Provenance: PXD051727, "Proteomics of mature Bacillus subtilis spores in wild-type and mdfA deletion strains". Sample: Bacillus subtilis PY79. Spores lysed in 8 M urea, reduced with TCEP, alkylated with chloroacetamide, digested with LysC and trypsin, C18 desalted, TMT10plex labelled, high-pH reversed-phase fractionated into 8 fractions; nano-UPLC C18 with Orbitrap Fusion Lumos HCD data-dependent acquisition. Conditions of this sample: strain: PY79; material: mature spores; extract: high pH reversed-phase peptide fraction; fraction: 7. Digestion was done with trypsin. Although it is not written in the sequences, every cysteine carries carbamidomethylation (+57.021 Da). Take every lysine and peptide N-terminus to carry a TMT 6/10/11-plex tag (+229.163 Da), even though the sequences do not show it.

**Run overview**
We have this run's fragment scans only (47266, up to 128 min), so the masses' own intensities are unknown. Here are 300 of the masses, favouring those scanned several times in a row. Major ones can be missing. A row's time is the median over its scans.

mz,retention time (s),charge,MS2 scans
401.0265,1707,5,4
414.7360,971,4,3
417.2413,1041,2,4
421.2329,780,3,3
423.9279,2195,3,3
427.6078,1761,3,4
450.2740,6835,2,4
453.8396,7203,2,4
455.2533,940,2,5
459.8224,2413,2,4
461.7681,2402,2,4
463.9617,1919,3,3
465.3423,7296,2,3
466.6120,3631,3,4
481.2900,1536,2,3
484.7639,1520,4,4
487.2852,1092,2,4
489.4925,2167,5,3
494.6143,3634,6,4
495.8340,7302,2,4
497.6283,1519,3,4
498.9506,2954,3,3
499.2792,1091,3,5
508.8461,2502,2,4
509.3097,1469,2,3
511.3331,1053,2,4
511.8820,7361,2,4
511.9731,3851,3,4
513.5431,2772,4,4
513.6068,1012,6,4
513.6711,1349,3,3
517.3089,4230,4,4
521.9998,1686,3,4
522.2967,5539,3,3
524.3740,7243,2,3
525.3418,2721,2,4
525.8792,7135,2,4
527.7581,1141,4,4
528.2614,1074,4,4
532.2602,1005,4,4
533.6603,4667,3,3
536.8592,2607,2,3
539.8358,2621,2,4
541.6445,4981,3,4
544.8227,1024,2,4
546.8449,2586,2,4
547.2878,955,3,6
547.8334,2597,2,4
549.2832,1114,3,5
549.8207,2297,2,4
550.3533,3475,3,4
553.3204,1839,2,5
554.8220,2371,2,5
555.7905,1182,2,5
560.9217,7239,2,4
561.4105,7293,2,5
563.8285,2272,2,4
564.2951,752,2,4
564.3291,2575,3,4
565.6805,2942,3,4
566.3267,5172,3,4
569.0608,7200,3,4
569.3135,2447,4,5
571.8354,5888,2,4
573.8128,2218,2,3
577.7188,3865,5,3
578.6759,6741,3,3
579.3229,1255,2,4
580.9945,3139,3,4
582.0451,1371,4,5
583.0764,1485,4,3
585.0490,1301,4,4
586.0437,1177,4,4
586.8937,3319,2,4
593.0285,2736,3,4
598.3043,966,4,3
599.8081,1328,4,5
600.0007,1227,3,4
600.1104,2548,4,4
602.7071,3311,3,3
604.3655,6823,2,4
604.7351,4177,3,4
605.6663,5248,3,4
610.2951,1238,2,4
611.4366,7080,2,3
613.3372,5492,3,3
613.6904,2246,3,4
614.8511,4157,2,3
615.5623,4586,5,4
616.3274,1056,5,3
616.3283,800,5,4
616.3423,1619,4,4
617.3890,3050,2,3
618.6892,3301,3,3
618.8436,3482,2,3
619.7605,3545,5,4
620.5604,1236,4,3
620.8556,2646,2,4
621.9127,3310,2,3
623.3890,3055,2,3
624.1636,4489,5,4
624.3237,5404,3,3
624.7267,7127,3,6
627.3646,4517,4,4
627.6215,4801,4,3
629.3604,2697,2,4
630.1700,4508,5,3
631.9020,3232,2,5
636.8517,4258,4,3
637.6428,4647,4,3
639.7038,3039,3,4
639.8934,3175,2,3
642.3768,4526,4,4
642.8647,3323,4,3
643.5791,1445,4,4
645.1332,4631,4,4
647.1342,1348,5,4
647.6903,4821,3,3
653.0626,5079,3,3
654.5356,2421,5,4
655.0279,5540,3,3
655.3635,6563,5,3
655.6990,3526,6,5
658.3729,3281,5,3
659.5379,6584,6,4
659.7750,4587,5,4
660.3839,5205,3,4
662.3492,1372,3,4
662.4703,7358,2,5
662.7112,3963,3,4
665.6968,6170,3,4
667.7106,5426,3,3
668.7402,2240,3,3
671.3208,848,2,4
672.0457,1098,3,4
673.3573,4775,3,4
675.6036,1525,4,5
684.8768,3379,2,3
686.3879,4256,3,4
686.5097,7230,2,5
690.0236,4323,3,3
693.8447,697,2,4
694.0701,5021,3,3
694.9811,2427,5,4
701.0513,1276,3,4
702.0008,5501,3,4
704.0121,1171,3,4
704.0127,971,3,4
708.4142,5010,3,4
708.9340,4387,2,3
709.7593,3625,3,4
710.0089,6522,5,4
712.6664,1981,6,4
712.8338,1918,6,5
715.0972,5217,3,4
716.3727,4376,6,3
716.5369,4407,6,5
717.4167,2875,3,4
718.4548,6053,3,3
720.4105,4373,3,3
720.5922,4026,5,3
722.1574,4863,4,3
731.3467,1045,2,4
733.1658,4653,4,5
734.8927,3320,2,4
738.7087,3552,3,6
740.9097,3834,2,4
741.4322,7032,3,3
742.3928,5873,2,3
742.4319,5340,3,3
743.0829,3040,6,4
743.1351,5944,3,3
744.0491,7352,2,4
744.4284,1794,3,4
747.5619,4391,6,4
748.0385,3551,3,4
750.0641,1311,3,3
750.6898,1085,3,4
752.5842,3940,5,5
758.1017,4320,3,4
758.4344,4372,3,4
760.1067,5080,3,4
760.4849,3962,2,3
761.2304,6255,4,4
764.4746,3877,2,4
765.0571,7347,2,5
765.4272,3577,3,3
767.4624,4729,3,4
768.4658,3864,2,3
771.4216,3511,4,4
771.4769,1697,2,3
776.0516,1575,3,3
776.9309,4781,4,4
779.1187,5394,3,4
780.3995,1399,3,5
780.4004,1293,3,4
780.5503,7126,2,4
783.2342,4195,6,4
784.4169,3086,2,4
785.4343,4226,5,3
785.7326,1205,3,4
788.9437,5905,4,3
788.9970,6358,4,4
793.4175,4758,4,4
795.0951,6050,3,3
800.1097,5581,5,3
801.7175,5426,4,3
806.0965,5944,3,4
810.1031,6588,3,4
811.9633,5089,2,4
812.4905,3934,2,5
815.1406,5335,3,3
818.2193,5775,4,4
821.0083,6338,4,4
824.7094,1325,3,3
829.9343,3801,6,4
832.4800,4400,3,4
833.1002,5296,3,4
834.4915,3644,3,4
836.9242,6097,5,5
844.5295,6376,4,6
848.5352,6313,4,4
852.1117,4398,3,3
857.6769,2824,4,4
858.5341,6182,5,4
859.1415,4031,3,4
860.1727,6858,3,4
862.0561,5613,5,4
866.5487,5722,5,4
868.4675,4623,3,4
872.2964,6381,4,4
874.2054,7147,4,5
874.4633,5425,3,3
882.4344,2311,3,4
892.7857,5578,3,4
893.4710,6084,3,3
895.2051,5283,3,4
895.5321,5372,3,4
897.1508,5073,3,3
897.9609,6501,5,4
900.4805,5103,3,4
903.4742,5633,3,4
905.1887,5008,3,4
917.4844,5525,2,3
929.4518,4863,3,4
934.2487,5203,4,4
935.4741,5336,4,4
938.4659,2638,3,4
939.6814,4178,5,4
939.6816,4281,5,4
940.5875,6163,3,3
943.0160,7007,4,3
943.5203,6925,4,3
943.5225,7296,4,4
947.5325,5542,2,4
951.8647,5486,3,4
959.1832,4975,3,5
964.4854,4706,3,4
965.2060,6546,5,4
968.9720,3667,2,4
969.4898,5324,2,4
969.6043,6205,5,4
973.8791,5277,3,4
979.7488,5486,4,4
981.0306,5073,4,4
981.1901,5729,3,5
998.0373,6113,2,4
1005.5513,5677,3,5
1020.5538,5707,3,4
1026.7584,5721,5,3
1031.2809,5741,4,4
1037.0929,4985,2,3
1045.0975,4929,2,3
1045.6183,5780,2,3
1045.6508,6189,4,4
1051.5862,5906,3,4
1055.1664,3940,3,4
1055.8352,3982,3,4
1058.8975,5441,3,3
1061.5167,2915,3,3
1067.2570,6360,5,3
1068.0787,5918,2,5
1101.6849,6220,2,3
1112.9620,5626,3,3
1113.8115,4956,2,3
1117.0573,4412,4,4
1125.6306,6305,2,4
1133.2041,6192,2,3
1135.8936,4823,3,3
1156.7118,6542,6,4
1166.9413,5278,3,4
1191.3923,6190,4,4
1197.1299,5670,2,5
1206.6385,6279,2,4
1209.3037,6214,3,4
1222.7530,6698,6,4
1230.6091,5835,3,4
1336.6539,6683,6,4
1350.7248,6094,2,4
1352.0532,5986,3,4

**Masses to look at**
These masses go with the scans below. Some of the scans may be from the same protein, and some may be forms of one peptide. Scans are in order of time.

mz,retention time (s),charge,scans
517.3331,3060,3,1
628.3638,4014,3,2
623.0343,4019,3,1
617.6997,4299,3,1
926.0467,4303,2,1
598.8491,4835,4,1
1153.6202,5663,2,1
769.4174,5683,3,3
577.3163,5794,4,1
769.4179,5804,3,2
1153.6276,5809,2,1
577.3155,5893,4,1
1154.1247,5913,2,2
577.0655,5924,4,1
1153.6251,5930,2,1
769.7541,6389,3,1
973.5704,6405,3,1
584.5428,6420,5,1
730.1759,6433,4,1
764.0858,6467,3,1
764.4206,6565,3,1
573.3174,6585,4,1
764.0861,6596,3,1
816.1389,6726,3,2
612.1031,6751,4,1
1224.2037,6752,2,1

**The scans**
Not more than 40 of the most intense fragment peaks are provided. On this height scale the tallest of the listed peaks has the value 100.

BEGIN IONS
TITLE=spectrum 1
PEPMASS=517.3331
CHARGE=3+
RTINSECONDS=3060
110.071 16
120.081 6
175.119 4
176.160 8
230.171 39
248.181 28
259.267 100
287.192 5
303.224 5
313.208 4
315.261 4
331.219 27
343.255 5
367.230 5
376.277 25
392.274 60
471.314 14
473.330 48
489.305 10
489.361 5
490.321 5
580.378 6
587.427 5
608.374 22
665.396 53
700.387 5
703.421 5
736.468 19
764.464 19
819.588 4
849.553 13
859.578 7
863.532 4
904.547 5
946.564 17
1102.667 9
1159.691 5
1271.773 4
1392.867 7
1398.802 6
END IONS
Fragment ions:
110.071 → H immonium
230.171 → whole tag
315.261 → a1
343.255 → b1
376.277 → y1
471.314 → b2
473.330 → y2
580.378 → a3
608.374 → b3
665.396 → b4
736.468 → a5
764.464 → b5
863.532 → b6
946.564 → b7-H2O
Top candidate: LQHGVVTIPK - 99%
Protein: Glyoxal reductase (yvgN, O32210)

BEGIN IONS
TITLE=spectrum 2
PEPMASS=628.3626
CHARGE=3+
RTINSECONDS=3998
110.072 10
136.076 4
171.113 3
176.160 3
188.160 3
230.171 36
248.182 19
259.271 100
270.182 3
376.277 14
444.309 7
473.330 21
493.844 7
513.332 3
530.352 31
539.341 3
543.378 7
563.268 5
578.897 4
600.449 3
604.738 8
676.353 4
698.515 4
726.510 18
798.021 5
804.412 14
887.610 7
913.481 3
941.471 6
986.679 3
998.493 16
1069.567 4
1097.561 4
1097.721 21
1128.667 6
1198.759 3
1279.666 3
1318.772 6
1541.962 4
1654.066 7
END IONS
Relative to scan 1, this peptide measures about 333.09 Da heavier. The peaks in common include scan 1's y1 and y2. Shifted by that mass: scan 1's b1 to 676.353 (b3 here), b2 to 804.412 (b4 here), b3 to 941.471 (b5 here), b4 to 998.493 (b6 here), b5 to 1097.561 (b7 here).
Fragment ions:
110.072 → H immonium
230.171 → whole tag
376.277 → y1
473.330 → y2
563.268 → b2
676.353 → b3
804.412 → b4
913.481 → a5
941.471 → b5
998.493 → b6
1069.567 → a7
1097.561 → b7
1279.666 → b9-H2O
Top candidate: W(diox)DLQHGVVTIPK - 90%
Protein: Glyoxal reductase (yvgN, O32210)

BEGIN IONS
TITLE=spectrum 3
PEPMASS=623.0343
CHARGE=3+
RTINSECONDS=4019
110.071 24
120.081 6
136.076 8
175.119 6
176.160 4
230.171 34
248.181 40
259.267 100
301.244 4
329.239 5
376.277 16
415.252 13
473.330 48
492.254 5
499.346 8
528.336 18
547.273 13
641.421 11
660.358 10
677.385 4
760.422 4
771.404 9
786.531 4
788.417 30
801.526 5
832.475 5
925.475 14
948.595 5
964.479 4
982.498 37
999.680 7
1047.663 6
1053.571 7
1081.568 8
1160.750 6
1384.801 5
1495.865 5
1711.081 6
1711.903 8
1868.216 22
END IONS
Against scan 2, the neutral mass is about 15.98 Da lighter. The peaks in common include that scan's y1 and y2. Moved by the same mass: scan 2's b2 to 547.273, b3 to 660.358, b4 to 788.417, b5 to 925.475, b6 to 982.498.
Fragment ions:
110.071 → H immonium
230.171 → whole tag
376.277 → y1
473.330 → y2
547.273 → b2
660.358 → b3
760.422 → a4
786.531 → y5
788.417 → b4
925.475 → b5
964.479 → b6-H2O
982.498 → b6
1053.571 → a7
1081.568 → b7
Top candidate: W(ox)DLQHGVVTIPK - 75%
Protein: Glyoxal reductase (yvgN, O32210), if the peptide is right

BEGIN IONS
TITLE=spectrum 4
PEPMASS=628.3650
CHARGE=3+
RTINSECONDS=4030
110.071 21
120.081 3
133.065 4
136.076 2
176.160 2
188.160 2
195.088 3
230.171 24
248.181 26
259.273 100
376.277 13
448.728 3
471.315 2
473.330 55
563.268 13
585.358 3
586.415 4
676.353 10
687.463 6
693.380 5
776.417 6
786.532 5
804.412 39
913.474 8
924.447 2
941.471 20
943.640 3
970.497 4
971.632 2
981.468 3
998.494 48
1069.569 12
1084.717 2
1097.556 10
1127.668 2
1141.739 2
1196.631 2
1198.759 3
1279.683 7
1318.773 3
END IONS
Same precursor as scan 2. The peaks in common include that scan's b2, b3, b4, b5, b6, b7, y1 and y2.
Fragment ions:
110.071 → H immonium
195.088 → int(HG)
230.171 → whole tag
376.277 → y1
473.330 → y2
563.268 → b2
586.415 → y3
676.353 → b3
687.463 → y4
776.417 → a4
786.532 → y5
804.412 → b4
913.474 → a5
924.447 → b5-NH3
941.471 → b5
970.497 → a6
981.468 → b6-NH3
998.494 → b6
1069.569 → a7
1097.556 → b7
1196.631 → b8
Top candidate: W(diox)DLQHGVVTIPK - 90%
Protein: Glyoxal reductase (yvgN, O32210)

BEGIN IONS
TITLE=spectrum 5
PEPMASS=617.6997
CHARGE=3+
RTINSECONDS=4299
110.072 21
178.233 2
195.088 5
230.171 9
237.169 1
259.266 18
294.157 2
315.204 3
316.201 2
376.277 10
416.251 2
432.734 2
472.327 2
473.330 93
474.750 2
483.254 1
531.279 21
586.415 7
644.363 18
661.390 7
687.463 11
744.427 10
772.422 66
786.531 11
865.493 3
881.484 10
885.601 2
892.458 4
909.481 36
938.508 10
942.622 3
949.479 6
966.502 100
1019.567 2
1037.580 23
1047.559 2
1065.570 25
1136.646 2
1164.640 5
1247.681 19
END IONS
Against scan 2, this peptide measures about 31.99 Da lighter. Recurring here: that scan's y1 and y2. Moved by the same mass: scan 2's b2 to 531.279, b3 to 644.363, b4 to 772.422, b5 to 909.481, b6 to 966.502.
Fragment ions:
110.072 → H immonium
195.088 → int(HG)
230.171 → whole tag
237.169 → y2 2+
294.157 → int(HGV)
376.277 → y1
416.251 → b1
473.330 → y2
474.750 → b6-H2O 2+
531.279 → b2
586.415 → y3
644.363 → b3
687.463 → y4
744.427 → a4
772.422 → b4
786.531 → y5
881.484 → a5
885.601 → y6
892.458 → b5-NH3
909.481 → b5
938.508 → a6
942.622 → y7
949.479 → b6-NH3
966.502 → b6
1037.580 → a7
1047.559 → b7-H2O
1065.570 → b7
1136.646 → a8
1164.640 → b8
1247.681 → b9-H2O
Top candidate: WDLQHGVVTIPK - 99%
Protein: Glyoxal reductase (yvgN, O32210)

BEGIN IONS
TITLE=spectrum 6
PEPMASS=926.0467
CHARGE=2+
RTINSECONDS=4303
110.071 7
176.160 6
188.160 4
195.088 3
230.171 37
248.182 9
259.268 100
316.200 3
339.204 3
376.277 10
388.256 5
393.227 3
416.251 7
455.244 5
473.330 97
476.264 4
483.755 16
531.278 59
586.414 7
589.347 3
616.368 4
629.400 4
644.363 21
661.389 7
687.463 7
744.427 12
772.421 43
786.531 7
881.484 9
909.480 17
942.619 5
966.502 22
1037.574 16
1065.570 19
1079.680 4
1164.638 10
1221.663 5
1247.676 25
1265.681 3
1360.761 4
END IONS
The same neutral mass as scan 5, at another charge and at about the same time. Recurring here: that scan's b7, b8, y1, y2, y3, y4, y5 and y7.
Fragment ions:
110.071 → H immonium
195.088 → int(HG)
230.171 → whole tag
376.277 → y1
388.256 → a1
393.227 → int(HGVV)
416.251 → b1
473.330 → y2
483.755 → b6 2+
531.278 → b2
586.414 → y3
616.368 → a3
644.363 → b3
687.463 → y4
744.427 → a4
772.421 → b4
786.531 → y5
881.484 → a5
909.480 → b5
942.619 → y7
966.502 → b6
1037.574 → a7
1065.570 → b7
1079.680 → y8
1164.638 → b8
1247.676 → b9-H2O
1265.681 → b9
1360.761 → b10-H2O
Top candidate: WDLQHGVVTIPK - 99%
Protein: Glyoxal reductase (yvgN, O32210)

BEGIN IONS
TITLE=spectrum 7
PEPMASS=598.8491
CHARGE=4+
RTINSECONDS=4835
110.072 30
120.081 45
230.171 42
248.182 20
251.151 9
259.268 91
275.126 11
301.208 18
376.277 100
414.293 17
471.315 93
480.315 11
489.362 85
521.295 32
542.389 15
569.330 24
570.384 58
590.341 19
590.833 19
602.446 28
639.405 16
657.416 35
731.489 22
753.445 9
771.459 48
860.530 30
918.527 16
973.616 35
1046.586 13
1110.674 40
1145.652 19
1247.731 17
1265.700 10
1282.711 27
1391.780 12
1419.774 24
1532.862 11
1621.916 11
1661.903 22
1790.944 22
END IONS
Fragment ions:
110.072 → H immonium
120.081 → F immonium
230.171 → whole tag
251.151 → int(HL)
275.126 → int(HH)
301.208 → b1
376.277 → y1
414.293 → b2
471.315 → b3
489.362 → y2
542.389 → a4
570.384 → b4
602.446 → y3
639.405 → b5-H2O
657.416 → b5
731.489 → y4
753.445 → b6-H2O
771.459 → b6
860.530 → y5
918.527 → b7
973.616 → y6
1046.586 → b8
1110.674 → y7
1145.652 → b9
1247.731 → y8
1265.700 → b10-NH3
1282.711 → b10
1391.780 → a11
1419.774 → b11
1532.862 → b12
1661.903 → b13
1790.944 → b14
Top candidate: AIGVSNFQVHHLEELLK - 99%
Protein: Glyoxal reductase (yvgN, O32210)

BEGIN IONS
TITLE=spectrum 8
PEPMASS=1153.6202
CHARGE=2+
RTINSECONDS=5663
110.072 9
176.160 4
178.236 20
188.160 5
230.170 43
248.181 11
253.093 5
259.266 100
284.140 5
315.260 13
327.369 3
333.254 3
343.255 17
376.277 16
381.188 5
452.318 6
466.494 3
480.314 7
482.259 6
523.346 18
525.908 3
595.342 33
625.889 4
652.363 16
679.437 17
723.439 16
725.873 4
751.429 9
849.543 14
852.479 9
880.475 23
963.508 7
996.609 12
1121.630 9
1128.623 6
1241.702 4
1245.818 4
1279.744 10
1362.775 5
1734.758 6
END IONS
Fragment ions:
110.072 → H immonium
230.170 → whole tag
253.093 → int(HN(deam))
284.140 → int(PW)
315.260 → a1
343.255 → b1
376.277 → y1
452.318 → a2
480.314 → b2
523.346 → y2
595.342 → b3
652.363 → b4
679.437 → y4
723.439 → a5
751.429 → b5
849.543 → y6
852.479 → a6
880.475 → b6
963.508 → b7-CH4SO
996.609 → y7
1121.630 → prec-CH4SO 2+
1279.744 → y9
1362.775 → y10-CH4SO
Top candidate: LHN(deam)GVEM(ox)PWFGLGVFK - 99%
Protein: Glyoxal reductase (yvgN, O32210)

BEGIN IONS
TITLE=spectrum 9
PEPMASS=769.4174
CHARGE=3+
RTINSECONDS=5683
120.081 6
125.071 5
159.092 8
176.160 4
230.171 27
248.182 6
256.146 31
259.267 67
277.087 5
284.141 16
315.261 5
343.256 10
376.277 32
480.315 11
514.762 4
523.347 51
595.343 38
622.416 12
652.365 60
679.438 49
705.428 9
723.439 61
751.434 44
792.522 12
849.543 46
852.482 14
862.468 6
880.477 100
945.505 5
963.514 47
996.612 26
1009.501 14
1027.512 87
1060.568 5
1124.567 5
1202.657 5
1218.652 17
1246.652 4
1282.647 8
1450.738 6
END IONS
Same neutral mass as scan 8, in a different charge state and at about the same time. Recurring here: that scan's b4, b5, b6, y1, y2, y4, y6 and y7.
Fragment ions:
120.081 → F immonium
159.092 → W immonium
230.171 → whole tag
256.146 → int(PW-CO)
277.087 → int(EM(ox))
284.141 → int(PW)
315.261 → a1
343.256 → b1
376.277 → y1
480.315 → b2
523.347 → y2
595.343 → b3
622.416 → y3
652.365 → b4
679.438 → y4
723.439 → a5
751.434 → b5
792.522 → y5
849.543 → y6
852.482 → a6
862.468 → b6-H2O
880.477 → b6
963.514 → b7-CH4SO
996.612 → y7
1009.501 → b7-H2O
1027.512 → b7
1060.568 → b8-CH4SO
1124.567 → b8
1246.652 → b9-CH4SO
1450.738 → b11-CH4SO
Top candidate: LHN(deam)GVEM(ox)PWFGLGVFK - 99%
Protein: Glyoxal reductase (yvgN, O32210)

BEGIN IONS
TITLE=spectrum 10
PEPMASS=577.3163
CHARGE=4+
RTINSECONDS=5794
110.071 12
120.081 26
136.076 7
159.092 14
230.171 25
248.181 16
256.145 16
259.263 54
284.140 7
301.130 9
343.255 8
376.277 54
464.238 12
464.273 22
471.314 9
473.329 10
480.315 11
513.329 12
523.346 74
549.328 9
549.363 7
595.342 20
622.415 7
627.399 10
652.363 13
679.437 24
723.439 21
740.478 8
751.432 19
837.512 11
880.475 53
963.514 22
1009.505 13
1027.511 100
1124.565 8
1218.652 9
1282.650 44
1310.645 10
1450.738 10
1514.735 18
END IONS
Same neutral mass as scan 9, at another charge, but 2 min later. Recurring here: that scan's b5, b6, b7, b8, y1, y2, y3 and y4.
Fragment ions:
110.071 → H immonium
120.081 → F immonium
159.092 → W immonium
230.171 → whole tag
256.145 → int(PW-CO)
284.140 → int(PW)
343.255 → b1
376.277 → y1
480.315 → b2
523.346 → y2
595.342 → b3
622.415 → y3
652.363 → b4
679.437 → y4
723.439 → a5
751.432 → b5
880.475 → b6
963.514 → b7-CH4SO
1009.505 → b7-H2O
1027.511 → b7
1124.565 → b8
1282.650 → a9
1310.645 → b9
1450.738 → b11-CH4SO
1514.735 → b11
Top candidate: LHN(deam)GVEM(ox)PWFGLGVFK - 98%
Protein: Glyoxal reductase (yvgN, O32210)

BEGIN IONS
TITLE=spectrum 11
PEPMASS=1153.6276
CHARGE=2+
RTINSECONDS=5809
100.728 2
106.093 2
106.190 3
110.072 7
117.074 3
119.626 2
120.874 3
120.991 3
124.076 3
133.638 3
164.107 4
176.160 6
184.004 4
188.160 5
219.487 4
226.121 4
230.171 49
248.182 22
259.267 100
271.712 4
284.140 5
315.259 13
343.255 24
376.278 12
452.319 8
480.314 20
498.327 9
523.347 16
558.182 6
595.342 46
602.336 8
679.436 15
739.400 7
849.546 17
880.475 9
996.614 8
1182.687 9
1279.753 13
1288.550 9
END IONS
The same neutral mass as scan 10, in a different charge state and at about the same time. Recurring here: that scan's b1, b2, b3, b6, y1, y2 and y4.
Fragment ions:
110.072 → H immonium
230.171 → whole tag
284.140 → int(PW)
315.259 → a1
343.255 → b1
376.278 → y1
452.319 → a2
480.314 → b2
523.347 → y2
595.342 → b3
679.436 → y4
849.546 → y6
880.475 → b6
996.614 → y7
1182.687 → y8
1279.753 → y9
Top candidate: LHN(deam)GVEM(ox)PWFGLGVFK - 90%
Protein: Glyoxal reductase (yvgN, O32210)

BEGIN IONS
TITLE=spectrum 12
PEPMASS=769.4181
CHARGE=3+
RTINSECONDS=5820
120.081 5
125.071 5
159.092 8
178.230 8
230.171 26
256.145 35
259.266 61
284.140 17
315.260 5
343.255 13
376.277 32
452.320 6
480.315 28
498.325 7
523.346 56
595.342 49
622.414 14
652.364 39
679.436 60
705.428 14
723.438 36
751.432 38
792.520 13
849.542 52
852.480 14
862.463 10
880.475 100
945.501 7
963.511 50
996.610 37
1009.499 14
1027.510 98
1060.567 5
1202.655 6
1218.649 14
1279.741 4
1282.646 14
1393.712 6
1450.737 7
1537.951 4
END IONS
Same precursor as scan 9, but 2 min later. The peaks in common include that scan's b7, y1, y2, y3, y4, y5, y6 and y7.
Fragment ions:
120.081 → F immonium
159.092 → W immonium
230.171 → whole tag
256.145 → int(PW-CO)
284.140 → int(PW)
315.260 → a1
343.255 → b1
376.277 → y1
452.320 → a2
480.315 → b2
523.346 → y2
595.342 → b3
622.414 → y3
652.364 → b4
679.436 → y4
723.438 → a5
751.432 → b5
792.520 → y5
849.542 → y6
852.480 → a6
862.463 → b6-H2O
880.475 → b6
963.511 → b7-CH4SO
996.610 → y7
1009.499 → b7-H2O
1027.510 → b7
1060.567 → b8-CH4SO
1279.741 → y9
1393.712 → b10-CH4SO
1450.737 → b11-CH4SO
Top candidate: LHN(deam)GVEM(ox)PWFGLGVFK - 99%
Protein: Glyoxal reductase (yvgN, O32210)

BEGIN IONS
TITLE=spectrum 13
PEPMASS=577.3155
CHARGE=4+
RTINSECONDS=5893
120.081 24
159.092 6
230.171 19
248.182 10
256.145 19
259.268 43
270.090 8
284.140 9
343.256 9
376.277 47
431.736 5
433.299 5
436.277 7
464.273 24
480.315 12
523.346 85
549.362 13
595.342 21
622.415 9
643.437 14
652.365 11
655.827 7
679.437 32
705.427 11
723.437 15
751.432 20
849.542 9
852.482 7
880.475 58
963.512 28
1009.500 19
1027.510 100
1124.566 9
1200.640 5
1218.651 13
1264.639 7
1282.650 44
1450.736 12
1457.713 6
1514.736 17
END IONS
The same neutral mass as scan 12, in a different charge state. The peaks in common include scan 12's b5, b6, b7, y1, y2, y3, y4 and y6.
Fragment ions:
120.081 → F immonium
159.092 → W immonium
230.171 → whole tag
256.145 → int(PW-CO)
284.140 → int(PW)
343.256 → b1
376.277 → y1
431.736 → b6-H2O 2+
480.315 → b2
523.346 → y2
595.342 → b3
622.415 → y3
652.365 → b4
655.827 → b9 2+
679.437 → y4
723.437 → a5
751.432 → b5
849.542 → y6
852.482 → a6
880.475 → b6
963.512 → b7-CH4SO
1009.500 → b7-H2O
1027.510 → b7
1124.566 → b8
1450.736 → b11-CH4SO
1457.713 → b10
1514.736 → b11
Top candidate: LHN(deam)GVEM(ox)PWFGLGVFK - 99%
Protein: Glyoxal reductase (yvgN, O32210)

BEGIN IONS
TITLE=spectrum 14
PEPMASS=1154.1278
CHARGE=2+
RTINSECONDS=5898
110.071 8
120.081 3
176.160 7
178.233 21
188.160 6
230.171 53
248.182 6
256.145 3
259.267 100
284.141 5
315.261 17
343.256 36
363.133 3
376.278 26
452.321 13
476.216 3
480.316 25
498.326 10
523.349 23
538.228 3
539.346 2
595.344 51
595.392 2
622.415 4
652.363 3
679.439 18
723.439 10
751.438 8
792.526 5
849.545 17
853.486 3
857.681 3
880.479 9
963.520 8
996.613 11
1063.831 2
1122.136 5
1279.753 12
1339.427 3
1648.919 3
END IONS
Fragment ions:
110.071 → H immonium
120.081 → F immonium
230.171 → whole tag
256.145 → int(PW-CO)
284.141 → int(PW)
315.261 → a1
343.256 → b1
376.278 → y1
452.321 → a2
480.316 → b2
523.349 → y2
595.344 → b3
622.415 → y3
652.363 → b4
679.439 → y4
723.439 → a5
751.438 → b5
792.526 → y5
849.545 → y6
880.479 → b6
963.520 → b7-CH4SO
996.613 → y7
1279.753 → y9
Top candidate: LHN(deam)GVEM(ox)PWFGLGVFK as its M+1 isotope - 90%
Protein: Glyoxal reductase (yvgN, O32210)

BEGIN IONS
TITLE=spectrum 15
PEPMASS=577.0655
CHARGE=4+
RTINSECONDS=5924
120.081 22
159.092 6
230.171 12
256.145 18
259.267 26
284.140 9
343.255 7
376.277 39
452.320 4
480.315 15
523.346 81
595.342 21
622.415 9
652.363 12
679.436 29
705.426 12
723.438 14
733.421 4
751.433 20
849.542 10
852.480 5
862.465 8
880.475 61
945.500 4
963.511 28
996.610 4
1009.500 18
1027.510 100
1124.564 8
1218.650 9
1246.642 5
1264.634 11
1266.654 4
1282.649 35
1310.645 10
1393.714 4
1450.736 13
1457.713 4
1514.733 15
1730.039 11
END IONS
Against scan 8, this peptide measures about 0.99 Da lighter. The peaks in common include that scan's b1, b2, y1, y2, y4, y6 and y7.
Fragment ions:
120.081 → F immonium
159.092 → W immonium
230.171 → whole tag
343.255 → b1
376.277 → y1
452.320 → a2
480.315 → b2
523.346 → y2
622.415 → y3
679.436 → y4
733.421 → b5-NH3
849.542 → y6
862.465 → b6-NH3
996.610 → y7
1009.500 → b7-NH3
Top candidate: LHNGVEM(ox)PWFGLGVFK - 90%
Protein: Glyoxal reductase (yvgN, O32210)

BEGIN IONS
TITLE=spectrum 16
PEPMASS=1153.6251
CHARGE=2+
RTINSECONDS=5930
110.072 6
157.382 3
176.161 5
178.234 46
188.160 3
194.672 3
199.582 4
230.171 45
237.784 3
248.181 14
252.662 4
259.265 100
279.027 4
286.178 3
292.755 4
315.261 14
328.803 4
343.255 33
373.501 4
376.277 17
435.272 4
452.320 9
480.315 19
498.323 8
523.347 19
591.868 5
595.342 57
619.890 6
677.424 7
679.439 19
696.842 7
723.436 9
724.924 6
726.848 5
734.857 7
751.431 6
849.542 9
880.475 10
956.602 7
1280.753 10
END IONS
The same neutral mass as scan 10, at another charge, but 2 min later. Recurring here: scan 10's b1, b2, b3, b5, b6, y1, y2 and y4.
Fragment ions:
110.072 → H immonium
230.171 → whole tag
315.261 → a1
343.255 → b1
376.277 → y1
452.320 → a2
480.315 → b2
523.347 → y2
595.342 → b3
679.439 → y4
723.436 → a5
751.431 → b5
849.542 → y6
880.475 → b6
Top candidate: LHN(deam)GVEM(ox)PWFGLGVFK - 95%
Protein: Glyoxal reductase (yvgN, O32210)

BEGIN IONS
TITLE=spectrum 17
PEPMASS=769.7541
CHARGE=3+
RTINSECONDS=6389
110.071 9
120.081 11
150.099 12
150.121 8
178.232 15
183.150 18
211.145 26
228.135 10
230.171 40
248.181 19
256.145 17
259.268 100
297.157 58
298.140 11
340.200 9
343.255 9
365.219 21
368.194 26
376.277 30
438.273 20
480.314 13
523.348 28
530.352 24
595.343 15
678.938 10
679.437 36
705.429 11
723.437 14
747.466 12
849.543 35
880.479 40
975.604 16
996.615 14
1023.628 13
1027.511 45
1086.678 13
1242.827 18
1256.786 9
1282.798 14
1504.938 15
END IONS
Fragment ions:
110.071 → H immonium
120.081 → F immonium
228.135 → int(GLG)
230.171 → whole tag
343.255 → b1
376.277 → y1
480.314 → b2
523.348 → y2
595.343 → b3
679.437 → y4
849.543 → y6
880.479 → b6
996.615 → y7
1027.511 → b7
Top candidate: LHN(deam)GVEM(ox)PWFGLGVFK as its M+1 isotope - 80%
Protein: Glyoxal reductase (yvgN, O32210), if the peptide is right

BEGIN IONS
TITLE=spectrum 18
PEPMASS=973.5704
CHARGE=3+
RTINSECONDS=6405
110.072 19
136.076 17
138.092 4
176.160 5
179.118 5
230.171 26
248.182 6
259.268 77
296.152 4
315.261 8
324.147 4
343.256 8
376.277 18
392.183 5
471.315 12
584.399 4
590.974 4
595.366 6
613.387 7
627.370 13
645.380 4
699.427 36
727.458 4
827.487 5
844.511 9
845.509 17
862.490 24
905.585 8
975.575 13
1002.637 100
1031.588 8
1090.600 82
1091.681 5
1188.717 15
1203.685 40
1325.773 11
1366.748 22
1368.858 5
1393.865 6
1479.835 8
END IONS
Fragment ions:
110.072 → H immonium
136.076 → Y immonium
230.171 → whole tag
296.152 → int(HW-CO)
315.261 → a1
324.147 → int(HW)
343.256 → b1
376.277 → y1
392.183 → int(LDY)
471.315 → b2
584.399 → b3
627.370 → int(PGKD)
699.427 → b4
862.490 → b5
905.585 → y4
975.575 → b6
1002.637 → y5
1090.600 → b7
1188.717 → y6
1203.685 → b8
1325.773 → y7
1366.748 → b9
1479.835 → b10
Top candidate: LQLDYLDLYLIHWPGKDK as its M+1 isotope - 99%
Protein: Glyoxal reductase (yvgN, O32210)

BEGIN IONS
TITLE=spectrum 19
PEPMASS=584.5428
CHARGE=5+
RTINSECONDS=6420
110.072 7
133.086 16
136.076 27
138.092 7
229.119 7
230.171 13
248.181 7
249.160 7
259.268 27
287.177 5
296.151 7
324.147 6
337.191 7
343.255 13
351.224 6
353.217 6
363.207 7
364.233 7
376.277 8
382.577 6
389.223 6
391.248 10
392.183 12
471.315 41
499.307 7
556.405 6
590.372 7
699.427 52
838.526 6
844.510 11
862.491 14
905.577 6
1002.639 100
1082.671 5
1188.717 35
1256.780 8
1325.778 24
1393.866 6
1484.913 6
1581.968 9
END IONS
Fragment ions:
110.072 → H immonium
136.076 → Y immonium
229.119 → int(LD)
230.171 → whole tag
296.151 → int(HW-CO)
324.147 → int(HW)
343.255 → b1
364.233 → int(LIH)
376.277 → y1
392.183 → int(LDY)
471.315 → b2
556.405 → a3
699.427 → b4
862.491 → b5
905.577 → y4
1002.639 → y5
1188.717 → y6
1325.778 → y7
Top candidate: LQLDYLDLYLIHWPGKDK as its M+1 isotope - 99%
Protein: Glyoxal reductase (yvgN, O32210)

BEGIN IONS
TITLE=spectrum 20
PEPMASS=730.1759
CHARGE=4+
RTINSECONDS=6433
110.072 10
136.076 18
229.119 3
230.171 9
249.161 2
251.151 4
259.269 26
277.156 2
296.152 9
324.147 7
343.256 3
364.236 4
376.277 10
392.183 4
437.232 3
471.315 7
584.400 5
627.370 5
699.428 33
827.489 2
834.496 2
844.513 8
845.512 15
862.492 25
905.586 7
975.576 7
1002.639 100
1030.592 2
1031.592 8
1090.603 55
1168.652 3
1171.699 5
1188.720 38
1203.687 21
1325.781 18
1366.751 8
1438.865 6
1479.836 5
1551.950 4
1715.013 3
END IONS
Fragment ions:
110.072 → H immonium
136.076 → Y immonium
229.119 → int(LD)
230.171 → whole tag
249.161 → int(YL-CO)
251.151 → int(IH)
277.156 → int(YL)
296.152 → int(HW-CO)
324.147 → int(HW)
343.256 → b1
364.236 → int(LIH)
376.277 → y1
392.183 → int(LDY)
437.232 → int(IHW)
471.315 → b2
584.400 → b3
627.370 → int(PGKD)
699.428 → b4
834.496 → a5
862.492 → b5
905.586 → y4
975.576 → b6
1002.639 → y5
1090.603 → b7
1171.699 → y6-NH3
1188.720 → y6
1203.687 → b8
1325.781 → y7
1366.751 → b9
1438.865 → y8
1479.836 → b10
1551.950 → y9
1715.013 → y10
Top candidate: LQLDYLDLYLIHWPGKDK - 99%
Protein: Glyoxal reductase (yvgN, O32210)

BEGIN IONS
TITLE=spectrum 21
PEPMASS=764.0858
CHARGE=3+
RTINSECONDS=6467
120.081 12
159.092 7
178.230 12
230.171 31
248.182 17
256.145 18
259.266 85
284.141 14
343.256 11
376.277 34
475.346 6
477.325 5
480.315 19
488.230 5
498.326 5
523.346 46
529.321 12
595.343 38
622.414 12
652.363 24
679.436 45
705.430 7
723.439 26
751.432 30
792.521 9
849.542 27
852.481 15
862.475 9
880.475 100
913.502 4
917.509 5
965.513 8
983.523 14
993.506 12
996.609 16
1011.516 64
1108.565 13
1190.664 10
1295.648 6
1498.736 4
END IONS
Relative to scan 8, the neutral mass is about 15.99 Da lighter. Shared peaks include that scan's b4, b5, b6, y1, y2, y4, y6 and y7.
Fragment ions:
120.081 → F immonium
159.092 → W immonium
230.171 → whole tag
256.145 → int(PW-CO)
284.141 → int(PW)
343.256 → b1
376.277 → y1
480.315 → b2
488.230 → int(PWFG)
523.346 → y2
595.343 → b3
622.414 → y3
652.363 → b4
679.436 → y4
723.439 → a5
751.432 → b5
792.521 → y5
849.542 → y6
852.481 → a6
880.475 → b6
983.523 → a7
993.506 → b7-H2O
996.609 → y7
1011.516 → b7
1108.565 → b8
1498.736 → b11
Top candidate: LHN(deam)GVEMPWFGLGVFK - 99%
Protein: Glyoxal reductase (yvgN, O32210)

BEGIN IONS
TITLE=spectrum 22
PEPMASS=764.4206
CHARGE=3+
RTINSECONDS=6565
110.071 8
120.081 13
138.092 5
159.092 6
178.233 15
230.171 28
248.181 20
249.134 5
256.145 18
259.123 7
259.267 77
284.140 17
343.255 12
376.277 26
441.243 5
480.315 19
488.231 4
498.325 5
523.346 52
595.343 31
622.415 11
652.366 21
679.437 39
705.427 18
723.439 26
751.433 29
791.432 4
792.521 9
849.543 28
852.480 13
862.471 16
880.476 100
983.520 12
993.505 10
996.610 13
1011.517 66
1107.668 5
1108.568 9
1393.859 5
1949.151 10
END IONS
Fragment ions:
110.071 → H immonium
120.081 → F immonium
159.092 → W immonium
230.171 → whole tag
256.145 → int(PW-CO)
284.140 → int(PW)
343.255 → b1
376.277 → y1
480.315 → b2
488.231 → int(PWFG)
523.346 → y2
595.343 → b3
622.415 → y3
652.366 → b4
679.437 → y4
723.439 → a5
751.433 → b5
792.521 → y5
849.543 → y6
852.480 → a6
862.471 → b6-H2O
880.476 → b6
983.520 → a7
993.505 → b7-H2O
996.610 → y7
1011.517 → b7
1108.568 → b8
Top candidate: LHN(deam)GVEMPWFGLGVFK as its M+1 isotope - 90%
Protein: Glyoxal reductase (yvgN, O32210)

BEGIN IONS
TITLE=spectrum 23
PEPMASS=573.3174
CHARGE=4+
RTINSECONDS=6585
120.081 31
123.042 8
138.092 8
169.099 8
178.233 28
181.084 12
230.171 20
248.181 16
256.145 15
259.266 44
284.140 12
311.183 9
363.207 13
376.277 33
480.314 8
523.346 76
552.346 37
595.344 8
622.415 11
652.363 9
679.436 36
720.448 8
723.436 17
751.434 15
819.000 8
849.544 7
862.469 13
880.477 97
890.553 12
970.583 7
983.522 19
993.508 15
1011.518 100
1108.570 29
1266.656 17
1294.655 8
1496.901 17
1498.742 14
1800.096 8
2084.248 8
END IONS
Same neutral mass as scan 21, at another charge, but 2 min later. Recurring here: that scan's b7, b8, b11, y1, y2, y3, y4 and y6.
Fragment ions:
120.081 → F immonium
230.171 → whole tag
256.145 → int(PW-CO)
284.140 → int(PW)
376.277 → y1
480.314 → b2
523.346 → y2
595.344 → b3
622.415 → y3
652.363 → b4
679.436 → y4
723.436 → a5
751.434 → b5
849.544 → y6
862.469 → b6-H2O
880.477 → b6
983.522 → a7
993.508 → b7-H2O
1011.518 → b7
1108.570 → b8
1266.656 → a9
1294.655 → b9
1498.742 → b11
Top candidate: LHN(deam)GVEMPWFGLGVFK - 99%
Protein: Glyoxal reductase (yvgN, O32210)

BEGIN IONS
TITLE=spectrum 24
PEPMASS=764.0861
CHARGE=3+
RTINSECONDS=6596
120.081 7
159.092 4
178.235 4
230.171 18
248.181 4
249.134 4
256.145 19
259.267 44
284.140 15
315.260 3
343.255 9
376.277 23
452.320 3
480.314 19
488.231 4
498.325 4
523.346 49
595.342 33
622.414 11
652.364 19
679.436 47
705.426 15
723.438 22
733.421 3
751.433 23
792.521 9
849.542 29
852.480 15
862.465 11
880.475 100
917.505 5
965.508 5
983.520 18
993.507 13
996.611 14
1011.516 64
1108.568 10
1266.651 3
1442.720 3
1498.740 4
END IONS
The same precursor as scan 21, but 2 min later. The peaks in common include that scan's b11, y1, y2, y3, y4, y5, y6 and y7.
Fragment ions:
120.081 → F immonium
159.092 → W immonium
230.171 → whole tag
256.145 → int(PW-CO)
284.140 → int(PW)
315.260 → a1
343.255 → b1
376.277 → y1
452.320 → a2
480.314 → b2
488.231 → int(PWFG)
523.346 → y2
595.342 → b3
622.414 → y3
652.364 → b4
679.436 → y4
723.438 → a5
733.421 → b5-H2O
751.433 → b5
792.521 → y5
849.542 → y6
852.480 → a6
862.465 → b6-H2O
880.475 → b6
965.508 → y15-H2O 2+
983.520 → a7
993.507 → b7-H2O
996.611 → y7
1011.516 → b7
1108.568 → b8
1498.740 → b11
Top candidate: LHN(deam)GVEMPWFGLGVFK - 99%
Protein: Glyoxal reductase (yvgN, O32210)

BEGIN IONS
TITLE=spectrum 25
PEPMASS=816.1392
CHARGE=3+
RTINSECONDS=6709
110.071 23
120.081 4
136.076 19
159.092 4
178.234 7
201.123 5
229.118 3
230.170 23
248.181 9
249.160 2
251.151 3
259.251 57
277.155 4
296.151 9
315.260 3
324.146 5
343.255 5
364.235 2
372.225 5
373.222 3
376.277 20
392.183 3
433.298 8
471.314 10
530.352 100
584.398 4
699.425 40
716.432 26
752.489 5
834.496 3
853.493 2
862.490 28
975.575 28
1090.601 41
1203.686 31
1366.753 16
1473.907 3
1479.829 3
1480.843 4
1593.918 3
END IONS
Fragment ions:
110.071 → H immonium
136.076 → Y immonium
159.092 → W immonium
201.123 → int(LD-CO)
229.118 → int(LD)
230.170 → whole tag
249.160 → int(YL-CO)
251.151 → int(IH)
277.155 → int(YL)
296.151 → int(HW-CO)
315.260 → a1
324.146 → int(HW)
343.255 → b1
364.235 → int(LIH)
376.277 → y1
392.183 → int(LDY)
433.298 → y2
471.314 → b2
530.352 → y3
584.398 → b3
699.425 → b4
716.432 → y4
834.496 → a5
853.493 → y5
862.490 → b5
975.575 → b6
1090.601 → b7
1203.686 → b8
1366.753 → b9
1479.829 → b10
1480.843 → b10 isotope
Top candidate: LQLDYLDLYLIHWPGK as its M+1 isotope - 99%
Protein: Glyoxal reductase (yvgN, O32210)

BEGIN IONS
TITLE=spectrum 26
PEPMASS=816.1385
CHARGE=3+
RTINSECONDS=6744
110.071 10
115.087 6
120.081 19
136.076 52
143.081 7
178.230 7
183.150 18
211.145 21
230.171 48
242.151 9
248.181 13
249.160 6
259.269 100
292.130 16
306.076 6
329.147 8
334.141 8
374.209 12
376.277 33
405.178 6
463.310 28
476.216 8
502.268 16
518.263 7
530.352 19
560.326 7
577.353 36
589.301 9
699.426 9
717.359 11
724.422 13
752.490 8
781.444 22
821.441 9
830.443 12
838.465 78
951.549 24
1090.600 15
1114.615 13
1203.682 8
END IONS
Fragment ions:
110.071 → H immonium
136.076 → Y immonium
230.171 → whole tag
376.277 → y1
530.352 → y3
699.426 → b4
1090.600 → b7
1203.682 → b8
Top candidate: LQLDYLDLYLIHWPGK as its M+1 isotope - 55%
Protein: Glyoxal reductase (yvgN, O32210), if the peptide is right

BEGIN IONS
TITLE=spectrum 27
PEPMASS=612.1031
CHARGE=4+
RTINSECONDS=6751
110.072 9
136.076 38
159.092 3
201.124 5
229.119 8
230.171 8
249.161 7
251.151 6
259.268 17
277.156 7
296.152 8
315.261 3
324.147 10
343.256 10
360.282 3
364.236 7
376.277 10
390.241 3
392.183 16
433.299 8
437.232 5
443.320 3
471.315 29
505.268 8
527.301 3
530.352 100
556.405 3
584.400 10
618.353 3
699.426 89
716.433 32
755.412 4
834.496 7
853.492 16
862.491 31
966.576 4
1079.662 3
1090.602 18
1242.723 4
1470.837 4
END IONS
Compared with scan 20, this peptide measures about 472.29 Da lighter. Recurring here: that scan's b1, b2, b3, b4, b5, b7 and y1. Shifted by that mass: that scan's y4 to 433.299 (y2 here), y5 to 530.352 (y3 here), y6 to 716.433 (y4 here), y7 to 853.492 (y5 here), y8 to 966.576 (y6 here).
Fragment ions:
110.072 → H immonium
136.076 → Y immonium
159.092 → W immonium
201.124 → int(LD-CO)
229.119 → int(LD)
230.171 → whole tag
249.161 → int(YL-CO)
251.151 → int(IH)
277.156 → int(YL)
296.152 → int(HW-CO)
315.261 → a1
324.147 → int(HW)
343.256 → b1
364.236 → int(LIH)
376.277 → y1
390.241 → int(LYL)
392.183 → int(LDY)
433.299 → y2
437.232 → int(IHW)
443.320 → a2
471.315 → b2
505.268 → int(LDYL)
527.301 → int(YLIH)
530.352 → y3
556.405 → a3
584.400 → b3
699.426 → b4
716.433 → y4
834.496 → a5
853.492 → y5
862.491 → b5
966.576 → y6
1079.662 → y7
1090.602 → b7
1242.723 → y8
1470.837 → y10
Top candidate: LQLDYLDLYLIHWPGK - 99%
Protein: Glyoxal reductase (yvgN, O32210)

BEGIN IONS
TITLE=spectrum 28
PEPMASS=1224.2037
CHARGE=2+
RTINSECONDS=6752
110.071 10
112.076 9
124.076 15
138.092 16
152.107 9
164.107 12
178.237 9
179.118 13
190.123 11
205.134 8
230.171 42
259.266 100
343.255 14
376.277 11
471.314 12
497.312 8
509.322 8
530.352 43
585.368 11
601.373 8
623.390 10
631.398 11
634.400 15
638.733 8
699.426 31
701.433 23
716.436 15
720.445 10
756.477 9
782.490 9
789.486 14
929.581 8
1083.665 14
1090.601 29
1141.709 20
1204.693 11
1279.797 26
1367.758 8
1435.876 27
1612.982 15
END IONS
Fragment ions:
110.071 → H immonium
230.171 → whole tag
343.255 → b1
376.277 → y1
471.314 → b2
530.352 → y3
699.426 → b4
716.436 → y4
1090.601 → b7
Top candidate: LQLDYLDLYLIHWPGK as its M+2 isotope - 90%
Protein: Glyoxal reductase (yvgN, O32210)

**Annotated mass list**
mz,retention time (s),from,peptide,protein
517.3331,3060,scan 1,LQHGVVTIPK,yvgN
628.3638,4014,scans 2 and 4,W(diox)DLQHGVVTIPK,yvgN
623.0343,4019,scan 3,W(ox)DLQHGVVTIPK (uncertain),"yvgN, if the peptide is right"
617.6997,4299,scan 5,WDLQHGVVTIPK,yvgN
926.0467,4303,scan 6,WDLQHGVVTIPK,yvgN
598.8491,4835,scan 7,AIGVSNFQVHHLEELLK,yvgN
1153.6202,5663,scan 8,LHN(deam)GVEM(ox)PWFGLGVFK,yvgN
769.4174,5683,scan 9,LHN(deam)GVEM(ox)PWFGLGVFK,yvgN
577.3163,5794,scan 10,LHN(deam)GVEM(ox)PWFGLGVFK,yvgN
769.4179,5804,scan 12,LHN(deam)GVEM(ox)PWFGLGVFK,yvgN
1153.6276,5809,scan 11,LHN(deam)GVEM(ox)PWFGLGVFK,yvgN
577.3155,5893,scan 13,LHN(deam)GVEM(ox)PWFGLGVFK,yvgN
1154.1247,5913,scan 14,LHN(deam)GVEM(ox)PWFGLGVFK as its M+1 isotope,yvgN
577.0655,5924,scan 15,LHNGVEM(ox)PWFGLGVFK,yvgN
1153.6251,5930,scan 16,LHN(deam)GVEM(ox)PWFGLGVFK,yvgN
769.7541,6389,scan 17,LHN(deam)GVEM(ox)PWFGLGVFK as its M+1 isotope (uncertain),"yvgN, if the peptide is right"
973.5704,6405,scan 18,LQLDYLDLYLIHWPGKDK as its M+1 isotope,yvgN
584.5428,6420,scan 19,LQLDYLDLYLIHWPGKDK as its M+1 isotope,yvgN
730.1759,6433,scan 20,LQLDYLDLYLIHWPGKDK,yvgN
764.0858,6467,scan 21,LHN(deam)GVEMPWFGLGVFK,yvgN
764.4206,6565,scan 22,LHN(deam)GVEMPWFGLGVFK as its M+1 isotope,yvgN
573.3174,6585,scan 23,LHN(deam)GVEMPWFGLGVFK,yvgN
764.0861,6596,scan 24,LHN(deam)GVEMPWFGLGVFK,yvgN
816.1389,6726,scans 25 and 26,LQLDYLDLYLIHWPGK as its M+1 isotope,yvgN
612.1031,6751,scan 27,LQLDYLDLYLIHWPGK,yvgN
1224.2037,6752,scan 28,LQLDYLDLYLIHWPGK as its M+2 isotope,yvgN

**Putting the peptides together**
- Scans 1, 2, 4, 5, 6, 7, 8, 9, 10, 11, 12, 13, 14, 15, 16, 18, 19, 20, 21, 22, 23, 24, 25, 27 and 28: 6 peptides of Glyoxal reductase (yvgN, O32210). These scans cover residues 11-26, 101-118, 137-153 and 221-232 of its 276 residues. Scans 3, 17 and 26 may belong here too.